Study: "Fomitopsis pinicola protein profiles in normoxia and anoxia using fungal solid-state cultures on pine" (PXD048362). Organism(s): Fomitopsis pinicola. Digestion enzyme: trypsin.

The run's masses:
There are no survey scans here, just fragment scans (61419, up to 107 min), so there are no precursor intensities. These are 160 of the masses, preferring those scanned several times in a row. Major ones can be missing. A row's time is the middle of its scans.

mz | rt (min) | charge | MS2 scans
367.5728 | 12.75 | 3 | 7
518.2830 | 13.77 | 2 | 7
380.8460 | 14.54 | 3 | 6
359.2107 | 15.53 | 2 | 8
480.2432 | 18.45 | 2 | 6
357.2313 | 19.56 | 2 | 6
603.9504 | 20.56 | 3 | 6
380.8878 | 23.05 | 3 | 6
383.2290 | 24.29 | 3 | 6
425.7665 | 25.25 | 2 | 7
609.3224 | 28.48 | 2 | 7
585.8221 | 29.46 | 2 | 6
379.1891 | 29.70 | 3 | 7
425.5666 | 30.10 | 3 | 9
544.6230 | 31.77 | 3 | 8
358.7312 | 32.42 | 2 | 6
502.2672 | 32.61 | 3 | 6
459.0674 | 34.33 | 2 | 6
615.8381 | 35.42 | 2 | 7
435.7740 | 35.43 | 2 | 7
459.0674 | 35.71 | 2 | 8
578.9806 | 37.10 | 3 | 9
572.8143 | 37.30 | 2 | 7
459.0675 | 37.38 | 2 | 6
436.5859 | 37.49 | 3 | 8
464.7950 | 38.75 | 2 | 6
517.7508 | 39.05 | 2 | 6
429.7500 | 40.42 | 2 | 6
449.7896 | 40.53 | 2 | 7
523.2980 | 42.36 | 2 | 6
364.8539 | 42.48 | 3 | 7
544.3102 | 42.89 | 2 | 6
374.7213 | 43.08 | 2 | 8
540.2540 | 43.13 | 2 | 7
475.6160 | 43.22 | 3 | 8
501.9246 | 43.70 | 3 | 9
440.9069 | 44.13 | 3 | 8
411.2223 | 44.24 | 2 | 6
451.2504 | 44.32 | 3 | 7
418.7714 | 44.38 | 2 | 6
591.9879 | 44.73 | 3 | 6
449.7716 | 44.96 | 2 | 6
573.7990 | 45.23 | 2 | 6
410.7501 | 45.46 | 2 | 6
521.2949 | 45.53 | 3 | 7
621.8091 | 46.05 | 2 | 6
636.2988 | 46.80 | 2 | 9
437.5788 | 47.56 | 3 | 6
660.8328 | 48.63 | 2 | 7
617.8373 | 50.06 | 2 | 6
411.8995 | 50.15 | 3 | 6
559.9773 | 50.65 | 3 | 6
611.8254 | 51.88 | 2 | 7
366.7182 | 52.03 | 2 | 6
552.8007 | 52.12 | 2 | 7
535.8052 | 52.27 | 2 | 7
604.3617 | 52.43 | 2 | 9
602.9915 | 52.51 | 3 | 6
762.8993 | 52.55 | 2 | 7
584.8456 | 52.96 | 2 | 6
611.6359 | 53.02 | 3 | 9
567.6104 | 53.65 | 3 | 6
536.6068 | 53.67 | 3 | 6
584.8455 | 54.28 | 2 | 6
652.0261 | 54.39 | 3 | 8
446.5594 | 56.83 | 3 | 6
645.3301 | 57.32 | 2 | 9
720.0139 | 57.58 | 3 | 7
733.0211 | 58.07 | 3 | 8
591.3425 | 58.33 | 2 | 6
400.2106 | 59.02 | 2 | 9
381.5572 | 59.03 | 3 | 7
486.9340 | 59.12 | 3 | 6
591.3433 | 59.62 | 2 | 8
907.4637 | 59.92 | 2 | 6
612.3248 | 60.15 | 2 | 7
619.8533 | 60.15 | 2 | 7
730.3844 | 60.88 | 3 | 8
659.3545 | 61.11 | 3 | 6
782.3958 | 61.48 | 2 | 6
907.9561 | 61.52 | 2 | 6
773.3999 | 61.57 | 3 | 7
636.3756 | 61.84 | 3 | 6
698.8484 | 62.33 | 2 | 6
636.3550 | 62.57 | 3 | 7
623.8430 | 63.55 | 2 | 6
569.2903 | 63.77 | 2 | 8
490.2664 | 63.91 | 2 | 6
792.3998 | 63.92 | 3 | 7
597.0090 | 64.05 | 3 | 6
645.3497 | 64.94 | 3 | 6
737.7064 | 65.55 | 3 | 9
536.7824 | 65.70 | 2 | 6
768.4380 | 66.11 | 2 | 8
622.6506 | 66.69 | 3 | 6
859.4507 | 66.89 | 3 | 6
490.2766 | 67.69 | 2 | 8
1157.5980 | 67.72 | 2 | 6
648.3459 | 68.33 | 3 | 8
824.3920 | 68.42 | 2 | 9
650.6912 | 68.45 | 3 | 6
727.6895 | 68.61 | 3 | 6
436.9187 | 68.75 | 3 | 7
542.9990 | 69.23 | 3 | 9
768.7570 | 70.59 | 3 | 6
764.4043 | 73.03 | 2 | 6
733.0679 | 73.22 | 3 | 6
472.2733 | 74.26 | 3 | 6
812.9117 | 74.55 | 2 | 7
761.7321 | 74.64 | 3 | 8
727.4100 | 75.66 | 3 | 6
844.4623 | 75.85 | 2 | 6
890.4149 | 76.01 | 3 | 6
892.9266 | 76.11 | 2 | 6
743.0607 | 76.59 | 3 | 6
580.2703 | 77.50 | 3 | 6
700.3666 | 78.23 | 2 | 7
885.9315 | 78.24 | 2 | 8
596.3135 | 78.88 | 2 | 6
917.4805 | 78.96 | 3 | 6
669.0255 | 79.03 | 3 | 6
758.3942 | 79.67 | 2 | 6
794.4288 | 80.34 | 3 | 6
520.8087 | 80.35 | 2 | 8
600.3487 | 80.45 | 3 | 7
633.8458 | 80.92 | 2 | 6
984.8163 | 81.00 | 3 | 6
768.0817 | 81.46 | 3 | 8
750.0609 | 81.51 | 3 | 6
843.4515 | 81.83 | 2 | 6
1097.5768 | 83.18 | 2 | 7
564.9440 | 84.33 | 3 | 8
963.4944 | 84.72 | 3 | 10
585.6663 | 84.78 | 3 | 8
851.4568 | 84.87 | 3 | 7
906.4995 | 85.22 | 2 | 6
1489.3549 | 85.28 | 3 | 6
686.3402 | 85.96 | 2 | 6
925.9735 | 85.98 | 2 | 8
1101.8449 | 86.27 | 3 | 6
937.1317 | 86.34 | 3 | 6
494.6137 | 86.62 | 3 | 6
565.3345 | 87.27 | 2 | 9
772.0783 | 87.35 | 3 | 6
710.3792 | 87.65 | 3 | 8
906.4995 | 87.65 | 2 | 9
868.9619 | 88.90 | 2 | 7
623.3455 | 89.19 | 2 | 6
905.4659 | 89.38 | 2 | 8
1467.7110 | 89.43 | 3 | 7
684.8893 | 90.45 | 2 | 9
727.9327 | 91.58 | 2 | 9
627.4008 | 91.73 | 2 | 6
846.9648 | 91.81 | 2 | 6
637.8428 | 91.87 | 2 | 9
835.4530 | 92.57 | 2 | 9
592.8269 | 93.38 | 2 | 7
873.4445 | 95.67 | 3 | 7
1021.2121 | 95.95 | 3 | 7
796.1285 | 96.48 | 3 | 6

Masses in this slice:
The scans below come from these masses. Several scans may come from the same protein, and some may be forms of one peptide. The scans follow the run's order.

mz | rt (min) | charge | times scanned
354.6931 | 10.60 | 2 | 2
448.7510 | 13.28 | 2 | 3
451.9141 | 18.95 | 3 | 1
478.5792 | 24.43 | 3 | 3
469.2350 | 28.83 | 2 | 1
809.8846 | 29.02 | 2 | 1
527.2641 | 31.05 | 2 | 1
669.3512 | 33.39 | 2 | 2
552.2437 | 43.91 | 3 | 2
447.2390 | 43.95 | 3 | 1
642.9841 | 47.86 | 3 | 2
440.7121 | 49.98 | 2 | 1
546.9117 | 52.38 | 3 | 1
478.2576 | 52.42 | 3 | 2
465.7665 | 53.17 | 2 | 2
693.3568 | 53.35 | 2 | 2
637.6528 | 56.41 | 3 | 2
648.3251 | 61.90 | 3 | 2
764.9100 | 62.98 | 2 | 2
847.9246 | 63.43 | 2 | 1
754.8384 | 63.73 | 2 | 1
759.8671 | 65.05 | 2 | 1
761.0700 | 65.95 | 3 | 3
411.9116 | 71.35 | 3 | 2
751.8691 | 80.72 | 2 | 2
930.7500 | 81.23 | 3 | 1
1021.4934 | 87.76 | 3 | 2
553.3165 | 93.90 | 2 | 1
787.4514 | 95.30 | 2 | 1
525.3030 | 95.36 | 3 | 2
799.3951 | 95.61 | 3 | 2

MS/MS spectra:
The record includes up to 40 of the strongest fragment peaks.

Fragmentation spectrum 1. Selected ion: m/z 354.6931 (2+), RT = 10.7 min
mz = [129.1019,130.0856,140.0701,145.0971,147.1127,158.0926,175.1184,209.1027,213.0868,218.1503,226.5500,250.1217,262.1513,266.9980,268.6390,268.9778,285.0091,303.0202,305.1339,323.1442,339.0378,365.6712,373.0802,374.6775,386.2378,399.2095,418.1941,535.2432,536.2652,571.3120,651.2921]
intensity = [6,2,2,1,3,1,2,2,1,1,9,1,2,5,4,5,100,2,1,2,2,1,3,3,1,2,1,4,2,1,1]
Top hit: HANPAAK (fairly high)
From: Orotidine 5'-phosphate decarboxylase (FOMPIDRAFT_1115206, S8FR75, Fomitopsis schrenkii)
Matched peaks: 129.1019: y1-H2O | 130.0856: y1-NH3 | 147.1127: y1 | 209.1027: b2 | 218.1503: y2 | 305.1339: b3-H2O | 323.1442: b3 | 386.2378: y4 | 571.3120: y6

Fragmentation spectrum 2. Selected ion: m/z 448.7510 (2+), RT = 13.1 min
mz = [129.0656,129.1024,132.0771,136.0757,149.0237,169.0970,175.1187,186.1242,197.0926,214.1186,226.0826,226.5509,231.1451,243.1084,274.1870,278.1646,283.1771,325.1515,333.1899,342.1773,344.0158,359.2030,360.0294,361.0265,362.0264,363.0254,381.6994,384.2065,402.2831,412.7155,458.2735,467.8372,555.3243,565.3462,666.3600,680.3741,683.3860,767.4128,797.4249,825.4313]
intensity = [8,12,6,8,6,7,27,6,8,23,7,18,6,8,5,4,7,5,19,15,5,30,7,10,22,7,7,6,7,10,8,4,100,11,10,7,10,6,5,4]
Top hit: VNQPVPSR (high)
From: ATP citrate synthase (FOMPIDRAFT_1056543, S8DIY9, Fomitopsis schrenkii)
Matched peaks: 175.1187: y1 | 186.1242: a2 | 197.0926: b2-NH3 | 214.1186: b2 | 243.1084: internal-NQ | 278.1646: y5++ | 325.1515: b3-NH3 | 333.1899: y6-H2O++ | 342.1773: b3 | 359.2030: y3 | 458.2735: y4 | 555.3243: y5 | 666.3600: y6-NH3 | 683.3860: y6 | 797.4249: y7

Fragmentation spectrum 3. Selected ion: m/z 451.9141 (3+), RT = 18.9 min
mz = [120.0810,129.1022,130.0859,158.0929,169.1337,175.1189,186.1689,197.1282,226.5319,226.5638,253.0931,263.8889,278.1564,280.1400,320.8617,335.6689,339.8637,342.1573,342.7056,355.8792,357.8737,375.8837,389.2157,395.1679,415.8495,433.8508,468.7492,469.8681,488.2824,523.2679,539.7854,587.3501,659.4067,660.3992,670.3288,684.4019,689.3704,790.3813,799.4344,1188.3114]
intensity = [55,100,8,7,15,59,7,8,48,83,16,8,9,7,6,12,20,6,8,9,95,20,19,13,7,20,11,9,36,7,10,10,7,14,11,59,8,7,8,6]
Top hit: FKAAHDPVVVDR (high)
From: Thioredoxin domain-containing protein (FOMPIDRAFT_40806, S8EDP7, Fomitopsis schrenkii)
Matched peaks: 120.0810: F immonium | 158.0929: y1-NH3 | 175.1189: y1 | 278.1564: b5++ | 280.1400: internal-AAH | 335.6689: b6++ | 342.7056: y6++ | 389.2157: y3 | 395.1679: internal-AAHD | 468.7492: y8++ | 488.2824: y4 | 539.7854: y10++ | 587.3501: y5 | 670.3288: b6 | 684.4019: y6 | 799.4344: y7

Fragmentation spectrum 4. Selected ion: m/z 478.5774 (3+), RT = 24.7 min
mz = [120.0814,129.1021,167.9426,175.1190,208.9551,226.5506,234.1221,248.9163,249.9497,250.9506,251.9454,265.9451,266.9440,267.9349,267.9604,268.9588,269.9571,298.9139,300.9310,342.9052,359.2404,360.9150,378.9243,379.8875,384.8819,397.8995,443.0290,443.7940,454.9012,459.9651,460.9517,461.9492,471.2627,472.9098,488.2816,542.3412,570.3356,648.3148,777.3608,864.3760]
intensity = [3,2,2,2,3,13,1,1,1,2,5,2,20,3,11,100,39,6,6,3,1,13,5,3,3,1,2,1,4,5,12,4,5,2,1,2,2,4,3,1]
Top hit: RSLNVSEC(cam)EIAR (fairly high)
From: Coronin (FOMPIDRAFT_1026006, S8DUH9, Fomitopsis schrenkii)
Matched peaks: 175.1190: y1 | 359.2404: y3 | 471.2627: b4 | 488.2816: y4 | 542.3412: a5 | 570.3356: b5 | 648.3148: y5 | 777.3608: y6 | 864.3760: y7

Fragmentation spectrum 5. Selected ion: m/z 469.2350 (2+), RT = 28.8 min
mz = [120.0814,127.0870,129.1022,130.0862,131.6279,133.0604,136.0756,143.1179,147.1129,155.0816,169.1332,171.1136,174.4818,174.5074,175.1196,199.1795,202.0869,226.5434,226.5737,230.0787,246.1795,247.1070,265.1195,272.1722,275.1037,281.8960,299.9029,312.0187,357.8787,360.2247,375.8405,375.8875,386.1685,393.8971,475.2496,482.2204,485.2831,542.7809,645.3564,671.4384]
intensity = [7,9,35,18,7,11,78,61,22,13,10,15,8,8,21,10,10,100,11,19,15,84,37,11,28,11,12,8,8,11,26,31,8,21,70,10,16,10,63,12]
Top hit: EYGIDNVK (high)
From: Coronin (FOMPIDRAFT_1026006, S8DUH9, Fomitopsis schrenkii)
Matched peaks: 129.1022: y1-H2O | 130.0862: y1-NH3 | 136.0756: Y immonium | 147.1129: y1 | 246.1795: y2 | 265.1195: a2 | 275.1037: b2-H2O | 360.2247: y3 | 475.2496: y4 | 645.3564: y6

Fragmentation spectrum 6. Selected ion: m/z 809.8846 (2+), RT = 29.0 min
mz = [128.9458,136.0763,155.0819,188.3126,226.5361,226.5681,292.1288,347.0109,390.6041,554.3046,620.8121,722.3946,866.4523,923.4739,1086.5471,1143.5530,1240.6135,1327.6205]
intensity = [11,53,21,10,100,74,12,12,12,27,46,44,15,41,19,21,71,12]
Top hit: GAYSPGYGGSPAPGPQR (high)
From: WW domain-containing protein (FOMPIDRAFT_1035543, S8FPH6, Fomitopsis schrenkii)
Matched peaks: 136.0763: Y immonium | 155.0819: internal-PG | 292.1288: b3 | 554.3046: y5 | 620.8121: y13++ | 722.3946: y7 | 866.4523: y9 | 923.4739: y10 | 1086.5471: y11 | 1143.5530: y12 | 1240.6135: y13 | 1327.6205: y14

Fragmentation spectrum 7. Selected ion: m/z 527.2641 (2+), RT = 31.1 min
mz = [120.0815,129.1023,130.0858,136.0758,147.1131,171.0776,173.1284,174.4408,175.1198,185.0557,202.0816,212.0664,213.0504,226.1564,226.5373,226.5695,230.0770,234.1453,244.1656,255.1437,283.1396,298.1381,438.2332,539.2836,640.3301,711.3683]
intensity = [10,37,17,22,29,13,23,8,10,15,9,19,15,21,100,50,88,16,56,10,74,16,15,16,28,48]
Top hit: DNIATTGFSK (high)
From: Coronin (FOMPIDRAFT_1026006, S8DUH9, Fomitopsis schrenkii)
Matched peaks: 120.0815: F immonium | 129.1023: y1-H2O | 130.0858: y1-NH3 | 147.1131: y1 | 202.0816: a2 | 212.0664: b2-H2O | 213.0504: b2-NH3 | 230.0770: b2 | 234.1453: y2 | 438.2332: y4 | 539.2836: y5 | 640.3301: y6 | 711.3683: y7

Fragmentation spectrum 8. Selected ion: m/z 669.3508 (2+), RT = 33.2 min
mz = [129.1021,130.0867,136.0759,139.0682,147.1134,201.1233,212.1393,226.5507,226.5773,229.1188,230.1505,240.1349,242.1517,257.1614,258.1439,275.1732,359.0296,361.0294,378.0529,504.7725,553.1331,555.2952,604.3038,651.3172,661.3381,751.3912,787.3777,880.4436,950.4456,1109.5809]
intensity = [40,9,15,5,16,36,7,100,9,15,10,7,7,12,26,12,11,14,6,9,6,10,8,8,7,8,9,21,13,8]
Top hit: DLTKEEAYIQK (high)
From: ATP citrate synthase (FOMPIDRAFT_1056543, S8DIY9, Fomitopsis schrenkii)
Matched peaks: 129.1021: y1-H2O | 130.0867: y1-NH3 | 136.0759: Y immonium | 147.1134: y1 | 201.1233: a2 | 212.1393: internal-TK-H2O | 229.1188: b2 | 230.1505: internal-TK | 242.1517: internal-IQ | 257.1614: y2-H2O | 258.1439: y2-NH3 | 275.1732: y2 | 504.7725: y8++ | 555.2952: y9++ | 751.3912: y6 | 787.3777: b7 | 880.4436: y7 | 950.4456: b8 | 1109.5809: y9

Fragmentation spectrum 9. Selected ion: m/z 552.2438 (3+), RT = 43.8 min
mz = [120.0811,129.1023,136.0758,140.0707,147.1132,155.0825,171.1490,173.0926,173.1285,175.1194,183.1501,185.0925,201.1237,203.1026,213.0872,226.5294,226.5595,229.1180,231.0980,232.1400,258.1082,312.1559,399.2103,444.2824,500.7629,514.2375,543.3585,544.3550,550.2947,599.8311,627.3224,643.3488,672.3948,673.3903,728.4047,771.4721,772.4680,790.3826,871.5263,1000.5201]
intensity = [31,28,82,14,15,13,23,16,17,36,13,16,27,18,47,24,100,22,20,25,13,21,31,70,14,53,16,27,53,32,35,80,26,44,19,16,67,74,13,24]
Top hit: NDM(ox)DYPIYIDSHR (high)
From: Thioredoxin domain-containing protein (FOMPIDRAFT_40806, S8EDP7, Fomitopsis schrenkii)
Matched peaks: 136.0758: Y immonium | 175.1194: y1 | 399.2103: y3 | 500.7629: y8++ | 514.2375: y4 | 627.3224: y5 | 790.3826: y6 | 1000.5201: y8

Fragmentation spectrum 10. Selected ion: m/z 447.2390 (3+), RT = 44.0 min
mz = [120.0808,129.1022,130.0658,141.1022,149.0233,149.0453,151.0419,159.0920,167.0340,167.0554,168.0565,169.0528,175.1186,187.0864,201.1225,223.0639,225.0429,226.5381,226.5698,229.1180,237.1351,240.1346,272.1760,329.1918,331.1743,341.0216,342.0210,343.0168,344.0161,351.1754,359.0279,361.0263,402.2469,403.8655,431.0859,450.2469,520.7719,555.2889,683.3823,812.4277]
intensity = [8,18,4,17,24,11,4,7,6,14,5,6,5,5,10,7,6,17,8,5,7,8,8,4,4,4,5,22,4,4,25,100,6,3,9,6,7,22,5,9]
Top hit: LWDIEKPEGPR (fairly high)
From: Coronin (FOMPIDRAFT_1026006, S8DUH9, Fomitopsis schrenkii)
Matched peaks: 159.0920: W immonium | 175.1186: y1 | 329.1918: y3 | 520.7719: y9++ | 555.2889: y5 | 683.3823: y6 | 812.4277: y7

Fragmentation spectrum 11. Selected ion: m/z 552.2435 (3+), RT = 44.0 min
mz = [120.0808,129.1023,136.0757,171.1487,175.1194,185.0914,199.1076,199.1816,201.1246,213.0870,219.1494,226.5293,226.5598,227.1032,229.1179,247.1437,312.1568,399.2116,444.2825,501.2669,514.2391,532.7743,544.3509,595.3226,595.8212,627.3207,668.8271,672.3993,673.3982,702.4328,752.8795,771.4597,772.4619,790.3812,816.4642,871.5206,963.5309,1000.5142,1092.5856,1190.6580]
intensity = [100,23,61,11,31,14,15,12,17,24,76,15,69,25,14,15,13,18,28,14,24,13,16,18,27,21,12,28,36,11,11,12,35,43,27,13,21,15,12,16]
The same precursor as scan 9 and at about the same time. Recurring here: that scan's y1, y3, y4, y5, y6 and y8.
Top hit: NDM(ox)DYPIYIDSHR (high)
From: Thioredoxin domain-containing protein (FOMPIDRAFT_40806, S8EDP7, Fomitopsis schrenkii)
Matched peaks: 136.0757: Y immonium | 175.1194: y1 | 399.2116: y3 | 514.2391: y4 | 627.3207: y5 | 790.3812: y6 | 1000.5142: y8

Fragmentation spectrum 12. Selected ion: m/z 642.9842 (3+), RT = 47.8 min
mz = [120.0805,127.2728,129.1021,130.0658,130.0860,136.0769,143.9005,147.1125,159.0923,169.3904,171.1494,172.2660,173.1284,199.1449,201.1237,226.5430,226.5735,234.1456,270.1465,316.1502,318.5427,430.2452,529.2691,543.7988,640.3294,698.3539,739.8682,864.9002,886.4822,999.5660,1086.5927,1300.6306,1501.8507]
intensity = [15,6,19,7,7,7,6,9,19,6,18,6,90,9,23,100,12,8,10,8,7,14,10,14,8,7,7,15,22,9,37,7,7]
Relative to scan 7, this peptide measures about 873.42 Da heavier. Shared peaks include that scan's y1, y2 and y6.
Top hit: VVWM(ox)GERDNIATTGFSK (fairly high)
From: Coronin (FOMPIDRAFT_1026006, S8DUH9, Fomitopsis schrenkii)
Matched peaks: 120.0805: F immonium | 129.1021: y1-H2O | 130.0860: y1-NH3 | 147.1125: y1 | 159.0923: W immonium | 171.1494: a2 | 199.1449: b2 | 234.1456: y2 | 270.1465: y5++ | 640.3294: y6 | 698.3539: y13++ | 864.9002: y15++

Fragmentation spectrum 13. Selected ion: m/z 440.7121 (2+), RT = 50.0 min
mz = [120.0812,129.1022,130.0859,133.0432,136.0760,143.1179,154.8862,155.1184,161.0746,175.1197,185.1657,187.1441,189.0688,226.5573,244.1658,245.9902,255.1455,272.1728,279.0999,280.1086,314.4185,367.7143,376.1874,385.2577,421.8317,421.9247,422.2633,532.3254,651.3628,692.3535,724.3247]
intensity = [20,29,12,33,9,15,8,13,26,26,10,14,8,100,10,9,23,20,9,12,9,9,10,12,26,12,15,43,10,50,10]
Top hit: GMC(cam)FLPR (high)
From: Coronin (FOMPIDRAFT_1026006, S8DUH9, Fomitopsis schrenkii)
Matched peaks: 120.0812: F immonium | 133.0432: C(cam) immonium | 161.0746: a2 | 175.1197: y1 | 189.0688: b2 | 255.1455: y2-NH3 | 272.1728: y2 | 385.2577: y3 | 532.3254: y4 | 692.3535: y5

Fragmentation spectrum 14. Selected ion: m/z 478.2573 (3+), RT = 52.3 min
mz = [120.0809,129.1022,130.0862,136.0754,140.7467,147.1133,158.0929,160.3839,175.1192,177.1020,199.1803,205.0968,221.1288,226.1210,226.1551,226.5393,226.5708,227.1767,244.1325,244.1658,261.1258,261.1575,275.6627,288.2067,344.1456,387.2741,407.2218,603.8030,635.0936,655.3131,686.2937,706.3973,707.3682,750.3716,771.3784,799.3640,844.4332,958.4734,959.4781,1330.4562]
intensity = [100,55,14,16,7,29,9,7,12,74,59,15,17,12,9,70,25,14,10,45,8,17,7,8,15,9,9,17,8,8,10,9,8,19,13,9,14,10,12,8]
Top hit: IITFNHEGIFNK (high)
From: Thioredoxin domain-containing protein (FOMPIDRAFT_40806, S8EDP7, Fomitopsis schrenkii)
Matched peaks: 120.0809: F immonium | 129.1022: y1-H2O | 130.0862: y1-NH3 | 147.1133: y1 | 199.1803: a2 | 227.1767: b2 | 244.1325: y2-NH3 | 261.1575: y2 | 603.8030: y10++ | 707.3682: y6 | 844.4332: y7 | 958.4734: y8 | 959.4781: y8 isotope

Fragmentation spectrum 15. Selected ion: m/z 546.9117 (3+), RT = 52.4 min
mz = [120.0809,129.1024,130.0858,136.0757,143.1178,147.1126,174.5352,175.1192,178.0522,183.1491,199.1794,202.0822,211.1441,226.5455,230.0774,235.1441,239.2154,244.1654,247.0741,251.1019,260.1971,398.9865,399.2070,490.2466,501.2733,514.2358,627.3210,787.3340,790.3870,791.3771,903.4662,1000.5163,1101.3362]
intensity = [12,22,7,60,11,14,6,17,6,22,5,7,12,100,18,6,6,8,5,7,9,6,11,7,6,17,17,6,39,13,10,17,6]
Relative to scan 11, this peptide measures about 16.00 Da lighter. Recurring here: scan 11's y1, y3, y4, y5, y6 and y8.
Top hit: NDMDYPIYIDSHR (high)
From: Thioredoxin domain-containing protein (FOMPIDRAFT_40806, S8EDP7, Fomitopsis schrenkii)
Matched peaks: 136.0757: Y immonium | 175.1192: y1 | 183.1491: internal-PI-CO | 202.0822: a2 | 211.1441: internal-PI | 230.0774: b2 | 247.0741: internal-DM | 399.2070: y3 | 514.2358: y4 | 627.3210: y5 | 790.3870: y6 | 903.4662: y7 | 1000.5163: y8

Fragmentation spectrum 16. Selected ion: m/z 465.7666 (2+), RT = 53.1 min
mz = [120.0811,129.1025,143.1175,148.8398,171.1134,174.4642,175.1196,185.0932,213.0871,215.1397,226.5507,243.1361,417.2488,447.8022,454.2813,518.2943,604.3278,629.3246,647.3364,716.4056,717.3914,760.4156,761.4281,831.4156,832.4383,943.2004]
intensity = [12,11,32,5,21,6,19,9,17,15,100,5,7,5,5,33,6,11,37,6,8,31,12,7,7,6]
Top hit: GLLETIER (high)
From: Orotidine 5'-phosphate decarboxylase (FOMPIDRAFT_1115206, S8FR75, Fomitopsis schrenkii)
Matched peaks: 143.1175: a2 | 171.1134: b2 | 175.1196: y1 | 215.1397: internal-TI | 243.1361: internal-LE | 417.2488: y3 | 518.2943: y4 | 629.3246: y5-H2O | 647.3364: y5 | 760.4156: y6

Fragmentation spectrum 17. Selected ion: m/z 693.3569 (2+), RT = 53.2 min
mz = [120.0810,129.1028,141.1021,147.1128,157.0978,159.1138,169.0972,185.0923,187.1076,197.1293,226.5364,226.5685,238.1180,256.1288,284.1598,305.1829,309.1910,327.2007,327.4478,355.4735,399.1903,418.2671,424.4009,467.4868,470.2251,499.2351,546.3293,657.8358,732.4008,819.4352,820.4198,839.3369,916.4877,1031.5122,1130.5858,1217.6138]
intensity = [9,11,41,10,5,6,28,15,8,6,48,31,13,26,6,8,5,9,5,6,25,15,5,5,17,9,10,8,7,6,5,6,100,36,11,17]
Top hit: APSVDPSWQLGTK (high)
From: ATP citrate synthase (FOMPIDRAFT_1056543, S8DIY9, Fomitopsis schrenkii)
Matched peaks: 129.1028: y1-H2O | 141.1021: a2 | 147.1128: y1 | 157.0978: internal-PS-CO | 159.1138: internal-SV-CO | 169.0972: b2 | 185.0923: internal-PS | 187.1076: internal-SV | 238.1180: b3-H2O | 256.1288: b3 | 284.1598: internal-PSV | 305.1829: y3 | 399.1903: internal-PSVD | 418.2671: y4 | 470.2251: b5 | 546.3293: y5 | 657.8358: y12++ | 732.4008: y6 | 819.4352: y7 | 916.4877: y8 | 1031.5122: y9 | 1130.5858: y10 | 1217.6138: y11

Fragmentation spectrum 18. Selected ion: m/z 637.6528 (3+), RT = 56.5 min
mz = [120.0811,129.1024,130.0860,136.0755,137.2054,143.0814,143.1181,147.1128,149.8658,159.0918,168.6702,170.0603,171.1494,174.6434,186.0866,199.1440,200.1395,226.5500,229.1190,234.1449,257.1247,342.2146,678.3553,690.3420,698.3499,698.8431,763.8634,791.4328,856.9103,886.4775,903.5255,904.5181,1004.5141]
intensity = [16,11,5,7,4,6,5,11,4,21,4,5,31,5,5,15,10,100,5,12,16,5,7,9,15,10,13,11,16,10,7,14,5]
Relative to scan 12, the neutral mass is about 15.99 Da lighter. Shared peaks include scan 12's b2, y1, y2 and y13++. Moved by the same mass, divided by the ion's charge: scan 12's y15++ to 856.9103.
Top hit: VVWMGERDNIATTGFSK (fairly high)
From: Coronin (FOMPIDRAFT_1026006, S8DUH9, Fomitopsis schrenkii)
Matched peaks: 120.0811: F immonium | 129.1024: y1-H2O | 130.0860: y1-NH3 | 147.1128: y1 | 159.0918: W immonium | 171.1494: a2 | 199.1440: b2 | 234.1449: y2 | 698.3499: y13++ | 763.8634: y14++ | 856.9103: y15++

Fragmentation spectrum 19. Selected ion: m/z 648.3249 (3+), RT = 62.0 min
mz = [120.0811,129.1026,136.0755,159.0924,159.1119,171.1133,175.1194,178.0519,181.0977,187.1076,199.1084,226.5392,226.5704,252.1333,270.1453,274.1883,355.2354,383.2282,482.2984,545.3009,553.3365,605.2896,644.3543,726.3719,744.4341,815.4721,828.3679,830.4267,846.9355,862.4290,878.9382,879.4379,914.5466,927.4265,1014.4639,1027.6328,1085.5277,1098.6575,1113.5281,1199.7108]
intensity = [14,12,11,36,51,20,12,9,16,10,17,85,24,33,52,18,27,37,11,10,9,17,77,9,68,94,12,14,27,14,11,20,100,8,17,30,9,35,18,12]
Top hit: SVSADRGPPM(ox)VWPAPFGR (fairly high)
From: ATP citrate synthase (FOMPIDRAFT_1056543, S8DIY9, Fomitopsis schrenkii)
Matched peaks: 120.0811: F immonium | 159.0924: W immonium | 159.1119: a2 | 175.1194: y1 | 187.1076: b2 | 252.1333: internal-GPP | 644.3543: y6 | 830.4267: y7 | 846.9355: y16-CH4SO++ | 878.9382: y16++ | 879.4379: y16++ isotope | 1014.4639: b10 | 1113.5281: b11

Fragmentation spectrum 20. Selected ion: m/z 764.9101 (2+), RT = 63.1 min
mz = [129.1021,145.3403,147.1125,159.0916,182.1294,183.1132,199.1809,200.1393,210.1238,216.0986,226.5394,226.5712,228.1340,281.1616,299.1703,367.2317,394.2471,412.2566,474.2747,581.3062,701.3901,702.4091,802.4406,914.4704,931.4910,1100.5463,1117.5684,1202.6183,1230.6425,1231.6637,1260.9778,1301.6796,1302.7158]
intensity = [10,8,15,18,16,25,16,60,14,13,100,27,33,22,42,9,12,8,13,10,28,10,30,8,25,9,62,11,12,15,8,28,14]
Top hit: QVAIWETGGLNNVK (high)
From: Coronin (FOMPIDRAFT_1026006, S8DUH9, Fomitopsis schrenkii)
Matched peaks: 129.1021: y1-H2O | 147.1125: y1 | 159.0916: W immonium | 200.1393: a2 | 210.1238: b2-H2O | 216.0986: internal-TGG | 228.1340: b2 | 281.1616: b3-H2O | 299.1703: b3 | 394.2471: b4-H2O | 412.2566: b4 | 474.2747: y4 | 581.3062: b5-NH3 | 701.3901: y7 | 802.4406: y8 | 914.4704: y9-NH3 | 931.4910: y9 | 1100.5463: y10-NH3 | 1117.5684: y10 | 1230.6425: y11 | 1301.6796: y12

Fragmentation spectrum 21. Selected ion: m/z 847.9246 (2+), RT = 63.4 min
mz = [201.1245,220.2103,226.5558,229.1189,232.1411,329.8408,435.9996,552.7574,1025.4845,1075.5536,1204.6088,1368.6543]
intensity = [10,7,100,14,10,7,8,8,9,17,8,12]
Top hit: EVVYESGC(cam)DVIIVGR (fairly high)
From: Orotidine 5'-phosphate decarboxylase (FOMPIDRAFT_1115206, S8FR75, Fomitopsis schrenkii)
Matched peaks: 201.1245: a2 | 229.1189: b2 | 232.1411: y2 | 1075.5536: y10 | 1204.6088: y11

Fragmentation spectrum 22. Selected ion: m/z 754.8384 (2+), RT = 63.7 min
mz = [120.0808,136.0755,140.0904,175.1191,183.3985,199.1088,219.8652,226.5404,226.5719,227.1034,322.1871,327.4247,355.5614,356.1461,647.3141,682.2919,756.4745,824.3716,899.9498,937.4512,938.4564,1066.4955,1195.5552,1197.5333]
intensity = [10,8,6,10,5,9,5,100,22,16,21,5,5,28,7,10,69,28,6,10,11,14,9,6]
Top hit: ESPEELAAMNDFR (high)
From: Thioredoxin domain-containing protein (FOMPIDRAFT_40806, S8EDP7, Fomitopsis schrenkii)
Matched peaks: 120.0808: F immonium | 175.1191: y1 | 322.1871: y2 | 356.1461: internal-PEE | 682.2919: y5 | 824.3716: y7 | 937.4512: y8 | 938.4564: y8 isotope | 1066.4955: y9 | 1195.5552: y10

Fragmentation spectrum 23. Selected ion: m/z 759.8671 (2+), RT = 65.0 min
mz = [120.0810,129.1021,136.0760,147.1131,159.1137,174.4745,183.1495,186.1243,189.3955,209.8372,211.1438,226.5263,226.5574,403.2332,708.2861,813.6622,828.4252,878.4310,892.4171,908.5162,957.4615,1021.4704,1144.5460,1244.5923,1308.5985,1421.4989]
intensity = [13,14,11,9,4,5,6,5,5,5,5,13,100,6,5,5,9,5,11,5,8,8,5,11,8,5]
Top hit: LPTWEALEEQM(ox)R (fairly high)
From: Thioredoxin domain-containing protein (FOMPIDRAFT_40806, S8EDP7, Fomitopsis schrenkii)
Matched peaks: 183.1495: a2 | 211.1438: b2 | 708.2861: y5 | 828.4252: y7-CH4SO | 892.4171: y7 | 957.4615: y8-CH4SO | 1021.4704: y8 | 1244.5923: y10-CH4SO | 1308.5985: y10

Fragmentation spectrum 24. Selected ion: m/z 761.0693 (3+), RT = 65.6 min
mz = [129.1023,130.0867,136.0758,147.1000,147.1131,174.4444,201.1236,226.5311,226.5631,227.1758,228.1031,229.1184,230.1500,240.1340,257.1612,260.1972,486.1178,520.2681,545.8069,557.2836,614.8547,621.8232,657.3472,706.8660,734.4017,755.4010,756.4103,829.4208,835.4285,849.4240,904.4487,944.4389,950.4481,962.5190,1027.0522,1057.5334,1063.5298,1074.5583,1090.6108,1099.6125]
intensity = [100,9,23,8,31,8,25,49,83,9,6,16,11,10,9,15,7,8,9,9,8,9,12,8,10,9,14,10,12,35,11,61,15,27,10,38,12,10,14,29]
Relative to scan 8, the neutral mass is about 943.50 Da heavier. The peaks in common include scan 8's b2, b8 and y1. Moved by the same mass, divided by the ion's charge: that scan's y9++ to 1027.0522 (y19++ here).
Top hit: DLTKEEAYIQKLDASTGASLK (fairly high)
From: ATP citrate synthase (FOMPIDRAFT_1056543, S8DIY9, Fomitopsis schrenkii)
Matched peaks: 129.1023: y1-H2O | 130.0867: y1-NH3 | 136.0758: Y immonium | 147.1131: y1 | 201.1236: a2 | 229.1184: b2 | 260.1972: y2 | 545.8069: y11++ | 734.4017: y8 | 755.4010: parent-NH3+++ | 849.4240: y9 | 950.4481: b8 | 962.5190: y10 | 1027.0522: y19++ | 1063.5298: b9 | 1090.6108: y11

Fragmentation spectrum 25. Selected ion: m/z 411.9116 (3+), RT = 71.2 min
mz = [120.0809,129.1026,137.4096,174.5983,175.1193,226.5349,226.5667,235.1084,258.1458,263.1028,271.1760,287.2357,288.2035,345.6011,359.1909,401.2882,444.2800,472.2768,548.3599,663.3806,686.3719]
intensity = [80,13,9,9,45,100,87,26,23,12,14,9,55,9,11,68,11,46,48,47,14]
Top hit: KETLVDFLIR (high)
From: ATP citrate synthase (FOMPIDRAFT_1056543, S8DIY9, Fomitopsis schrenkii)
Matched peaks: 120.0809: F immonium | 175.1193: y1 | 235.1084: internal-DF-CO | 258.1458: b2 | 263.1028: internal-DF | 271.1760: y2-NH3 | 288.2035: y2 | 359.1909: b3 | 401.2882: y3 | 444.2800: a4 | 472.2768: b4 | 548.3599: y4 | 663.3806: y5 | 686.3719: b6

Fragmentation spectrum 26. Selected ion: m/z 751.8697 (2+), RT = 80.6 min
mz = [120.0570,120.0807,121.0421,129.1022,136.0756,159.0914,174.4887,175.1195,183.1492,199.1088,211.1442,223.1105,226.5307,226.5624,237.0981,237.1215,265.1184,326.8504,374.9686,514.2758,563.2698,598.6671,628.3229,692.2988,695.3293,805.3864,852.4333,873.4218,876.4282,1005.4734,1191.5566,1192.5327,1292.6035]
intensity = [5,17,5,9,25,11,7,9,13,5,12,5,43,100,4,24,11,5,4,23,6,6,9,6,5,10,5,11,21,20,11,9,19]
Against scan 23, this peptide measures about 15.99 Da lighter. Shared peaks include that scan's b2. Shifted by that mass: scan 23's y5 to 692.2988, y7 to 876.4282, y8 to 1005.4734, y10 to 1292.6035.
Top hit: LPTWEALEEQMR (high)
From: Thioredoxin domain-containing protein (FOMPIDRAFT_40806, S8EDP7, Fomitopsis schrenkii)
Matched peaks: 159.0914: W immonium | 175.1195: y1 | 183.1492: a2 | 211.1442: b2 | 563.2698: y4 | 692.2988: y5 | 695.3293: y11++ | 805.3864: y6 | 876.4282: y7 | 1005.4734: y8 | 1191.5566: y9 | 1292.6035: y10

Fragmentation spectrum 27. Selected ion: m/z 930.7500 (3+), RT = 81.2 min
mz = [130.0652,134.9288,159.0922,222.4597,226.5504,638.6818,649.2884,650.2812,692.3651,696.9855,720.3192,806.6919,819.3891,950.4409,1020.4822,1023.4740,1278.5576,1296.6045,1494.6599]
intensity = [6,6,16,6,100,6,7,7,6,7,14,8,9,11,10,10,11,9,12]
Top hit: SHSAPVLDTDWSPFNDAMVASAGDDGK (fairly high)
From: Coronin (FOMPIDRAFT_1026006, S8DUH9, Fomitopsis schrenkii)
Matched peaks: 159.0922: W immonium | 649.2884: y7 | 692.3651: b7 | 720.3192: y8 | 819.3891: y9 | 950.4409: y10 | 1023.4740: b10 | 1278.5576: b12-H2O | 1296.6045: b12 | 1494.6599: y15

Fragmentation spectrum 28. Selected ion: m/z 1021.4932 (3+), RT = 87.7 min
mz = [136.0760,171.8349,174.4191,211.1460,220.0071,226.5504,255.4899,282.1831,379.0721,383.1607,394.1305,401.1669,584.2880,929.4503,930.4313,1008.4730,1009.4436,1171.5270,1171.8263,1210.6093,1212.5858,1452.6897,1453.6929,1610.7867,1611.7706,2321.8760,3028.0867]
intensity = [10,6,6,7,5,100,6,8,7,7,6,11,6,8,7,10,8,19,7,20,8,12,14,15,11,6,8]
Top hit: KSDSFQSDIYPLAPSSEPALSAGEFFSGK (low)
From: Coronin (FOMPIDRAFT_1026006, S8DUH9, Fomitopsis schrenkii), if the peptide is right
Matched peaks: 136.0760: Y immonium | 282.1831: internal-PLA | 401.1669: b4-NH3 | 929.4503: y9 | 1008.4730: b9 | 1171.5270: b10 | 1210.6093: y12 | 1452.6897: b13 | 1453.6929: b13 isotope | 1610.7867: y16

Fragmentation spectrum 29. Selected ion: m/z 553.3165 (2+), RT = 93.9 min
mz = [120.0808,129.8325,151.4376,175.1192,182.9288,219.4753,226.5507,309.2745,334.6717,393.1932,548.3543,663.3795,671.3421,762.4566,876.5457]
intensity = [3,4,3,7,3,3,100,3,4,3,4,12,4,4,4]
Against scan 25, this peptide measures about 128.09 Da lighter. Shared peaks include scan 25's y1, y4 and y5.
Top hit: ETLVDFLIR (high)
From: ATP citrate synthase (FOMPIDRAFT_1056543, S8DIY9, Fomitopsis schrenkii)
Matched peaks: 120.0808: F immonium | 175.1192: y1 | 548.3543: y4 | 663.3795: y5 | 762.4566: y6

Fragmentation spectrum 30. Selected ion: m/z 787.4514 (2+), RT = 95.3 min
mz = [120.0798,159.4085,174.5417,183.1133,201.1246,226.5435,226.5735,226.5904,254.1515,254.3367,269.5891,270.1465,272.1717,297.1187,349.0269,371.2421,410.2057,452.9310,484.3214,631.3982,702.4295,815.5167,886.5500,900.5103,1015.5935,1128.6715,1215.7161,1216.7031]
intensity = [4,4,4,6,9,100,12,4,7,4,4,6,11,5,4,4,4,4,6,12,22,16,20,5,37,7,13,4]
Top hit: LSASSIEAIAFIVPR (high)
From: Coronin (FOMPIDRAFT_1026006, S8DUH9, Fomitopsis schrenkii)
Matched peaks: 120.0798: F immonium | 183.1133: b2-H2O | 201.1246: b2 | 254.1515: b3-H2O | 272.1717: y2 | 371.2421: y3 | 484.3214: y4 | 631.3982: y5 | 702.4295: y6 | 815.5167: y7 | 886.5500: y8 | 1015.5935: y9 | 1128.6715: y10 | 1215.7161: y11

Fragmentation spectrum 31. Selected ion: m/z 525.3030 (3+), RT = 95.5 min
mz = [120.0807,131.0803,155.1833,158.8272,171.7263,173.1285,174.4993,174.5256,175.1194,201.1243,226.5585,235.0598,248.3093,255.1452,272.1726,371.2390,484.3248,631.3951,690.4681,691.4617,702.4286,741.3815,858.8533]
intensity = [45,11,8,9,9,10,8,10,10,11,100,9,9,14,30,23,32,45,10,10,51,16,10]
Same neutral mass as scan 30, in a different charge state and at about the same time. The peaks in common include that scan's b2, y2, y3, y4, y5 and y6.
Top hit: LSASSIEAIAFIVPR (high)
From: Coronin (FOMPIDRAFT_1026006, S8DUH9, Fomitopsis schrenkii)
Matched peaks: 120.0807: F immonium | 173.1285: a2 | 175.1194: y1 | 201.1243: b2 | 255.1452: y2-NH3 | 272.1726: y2 | 371.2390: y3 | 484.3248: y4 | 631.3951: y5 | 702.4286: y6 | 741.3815: b8-H2O

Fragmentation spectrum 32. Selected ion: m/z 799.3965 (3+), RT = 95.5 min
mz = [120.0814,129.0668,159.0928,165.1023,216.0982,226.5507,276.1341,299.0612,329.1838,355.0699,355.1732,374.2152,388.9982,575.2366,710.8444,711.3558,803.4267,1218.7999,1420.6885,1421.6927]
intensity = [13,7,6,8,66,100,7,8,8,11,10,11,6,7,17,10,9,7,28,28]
Top hit: TNIWSVFQPLYEDKWDQAR (fairly high)
From: Thioredoxin domain-containing protein (FOMPIDRAFT_40806, S8EDP7, Fomitopsis schrenkii)
Matched peaks: 120.0814: F immonium | 159.0928: W immonium | 216.0982: b2 | 276.1341: internal-FQ | 329.1838: b3 | 374.2152: y3 | 710.8444: y11++ | 803.4267: y6 | 1420.6885: y11 | 1421.6927: y11 isotope

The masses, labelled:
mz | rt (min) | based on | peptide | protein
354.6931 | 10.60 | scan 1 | HANPAAK | Orotidine 5'-phosphate decarboxylase (S8FR75)
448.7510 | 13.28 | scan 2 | VNQPVPSR | ATP citrate synthase (S8DIY9)
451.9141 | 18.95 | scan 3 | FKAAHDPVVVDR | Thioredoxin domain-containing protein (S8EDP7)
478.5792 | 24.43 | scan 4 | RSLNVSEC(cam)EIAR | Coronin (S8DUH9)
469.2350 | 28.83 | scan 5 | EYGIDNVK | Coronin (S8DUH9)
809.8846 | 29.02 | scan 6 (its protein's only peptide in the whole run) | GAYSPGYGGSPAPGPQR | WW domain-containing protein (S8FPH6) (rests on one peptide)
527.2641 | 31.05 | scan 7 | DNIATTGFSK | Coronin (S8DUH9)
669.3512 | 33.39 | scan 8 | DLTKEEAYIQK | ATP citrate synthase (S8DIY9)
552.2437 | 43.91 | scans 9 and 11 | NDM(ox)DYPIYIDSHR | Thioredoxin domain-containing protein (S8EDP7)
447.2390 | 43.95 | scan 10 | LWDIEKPEGPR | Coronin (S8DUH9)
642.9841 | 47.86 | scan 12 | VVWM(ox)GERDNIATTGFSK | Coronin (S8DUH9)
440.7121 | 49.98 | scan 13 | GMC(cam)FLPR | Coronin (S8DUH9)
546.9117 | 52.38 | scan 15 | NDMDYPIYIDSHR | Thioredoxin domain-containing protein (S8EDP7)
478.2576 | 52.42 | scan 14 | IITFNHEGIFNK | Thioredoxin domain-containing protein (S8EDP7)
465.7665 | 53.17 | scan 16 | GLLETIER | Orotidine 5'-phosphate decarboxylase (S8FR75)
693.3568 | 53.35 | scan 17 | APSVDPSWQLGTK | ATP citrate synthase (S8DIY9)
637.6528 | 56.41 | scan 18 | VVWMGERDNIATTGFSK | Coronin (S8DUH9)
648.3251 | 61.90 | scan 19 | SVSADRGPPM(ox)VWPAPFGR | ATP citrate synthase (S8DIY9)
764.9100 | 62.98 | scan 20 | QVAIWETGGLNNVK | Coronin (S8DUH9)
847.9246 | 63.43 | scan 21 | EVVYESGC(cam)DVIIVGR | Orotidine 5'-phosphate decarboxylase (S8FR75)
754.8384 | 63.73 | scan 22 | ESPEELAAMNDFR | Thioredoxin domain-containing protein (S8EDP7)
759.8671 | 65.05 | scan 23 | LPTWEALEEQM(ox)R | Thioredoxin domain-containing protein (S8EDP7)
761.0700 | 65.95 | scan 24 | DLTKEEAYIQKLDASTGASLK | ATP citrate synthase (S8DIY9)
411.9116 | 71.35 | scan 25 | KETLVDFLIR | ATP citrate synthase (S8DIY9)
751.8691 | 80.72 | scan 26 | LPTWEALEEQMR | Thioredoxin domain-containing protein (S8EDP7)
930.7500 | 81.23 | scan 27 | SHSAPVLDTDWSPFNDAMVASAGDDGK | Coronin (S8DUH9)
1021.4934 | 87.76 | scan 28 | KSDSFQSDIYPLAPSSEPALSAGEFFSGK (uncertain) | Coronin (S8DUH9), if the peptide is right
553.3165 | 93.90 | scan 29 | ETLVDFLIR | ATP citrate synthase (S8DIY9)
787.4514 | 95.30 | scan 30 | LSASSIEAIAFIVPR | Coronin (S8DUH9)
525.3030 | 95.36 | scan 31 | LSASSIEAIAFIVPR | Coronin (S8DUH9)
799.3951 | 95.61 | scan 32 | TNIWSVFQPLYEDKWDQAR | Thioredoxin domain-containing protein (S8EDP7)

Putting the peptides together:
- Scans 1, 16 and 21: 3 peptides of Orotidine 5'-phosphate decarboxylase (FOMPIDRAFT_1115206, S8FR75, Fomitopsis schrenkii). These scans cover residues 16-30 and 227-241 of its 273 residues.
- Scans 2, 8, 17, 19, 24, 25 and 29: 7 peptides of ATP citrate synthase (FOMPIDRAFT_1056543, S8DIY9, Fomitopsis schrenkii). These scans cover residues 22-34, 170-177, 193-202 and 276-314 of its 366 residues.
- Scans 3, 9, 11, 14, 15, 22, 23, 26 and 32: 6 peptides of Thioredoxin domain-containing protein (FOMPIDRAFT_40806, S8EDP7, Fomitopsis schrenkii). These scans cover residues 8-39, 47-58, 65-76, 153-164 and 180-192 of its 240 residues.
- Scans 4, 5, 7, 10, 12, 13, 18, 20, 27, 30 and 31: 9 peptides of Coronin (FOMPIDRAFT_1026006, S8DUH9, Fomitopsis schrenkii). These scans cover residues 21-28, 87-113, 174-184, 241-257, 262-275, 330-348 and 352-366 of its 526 residues. Scan 28 may belong here too.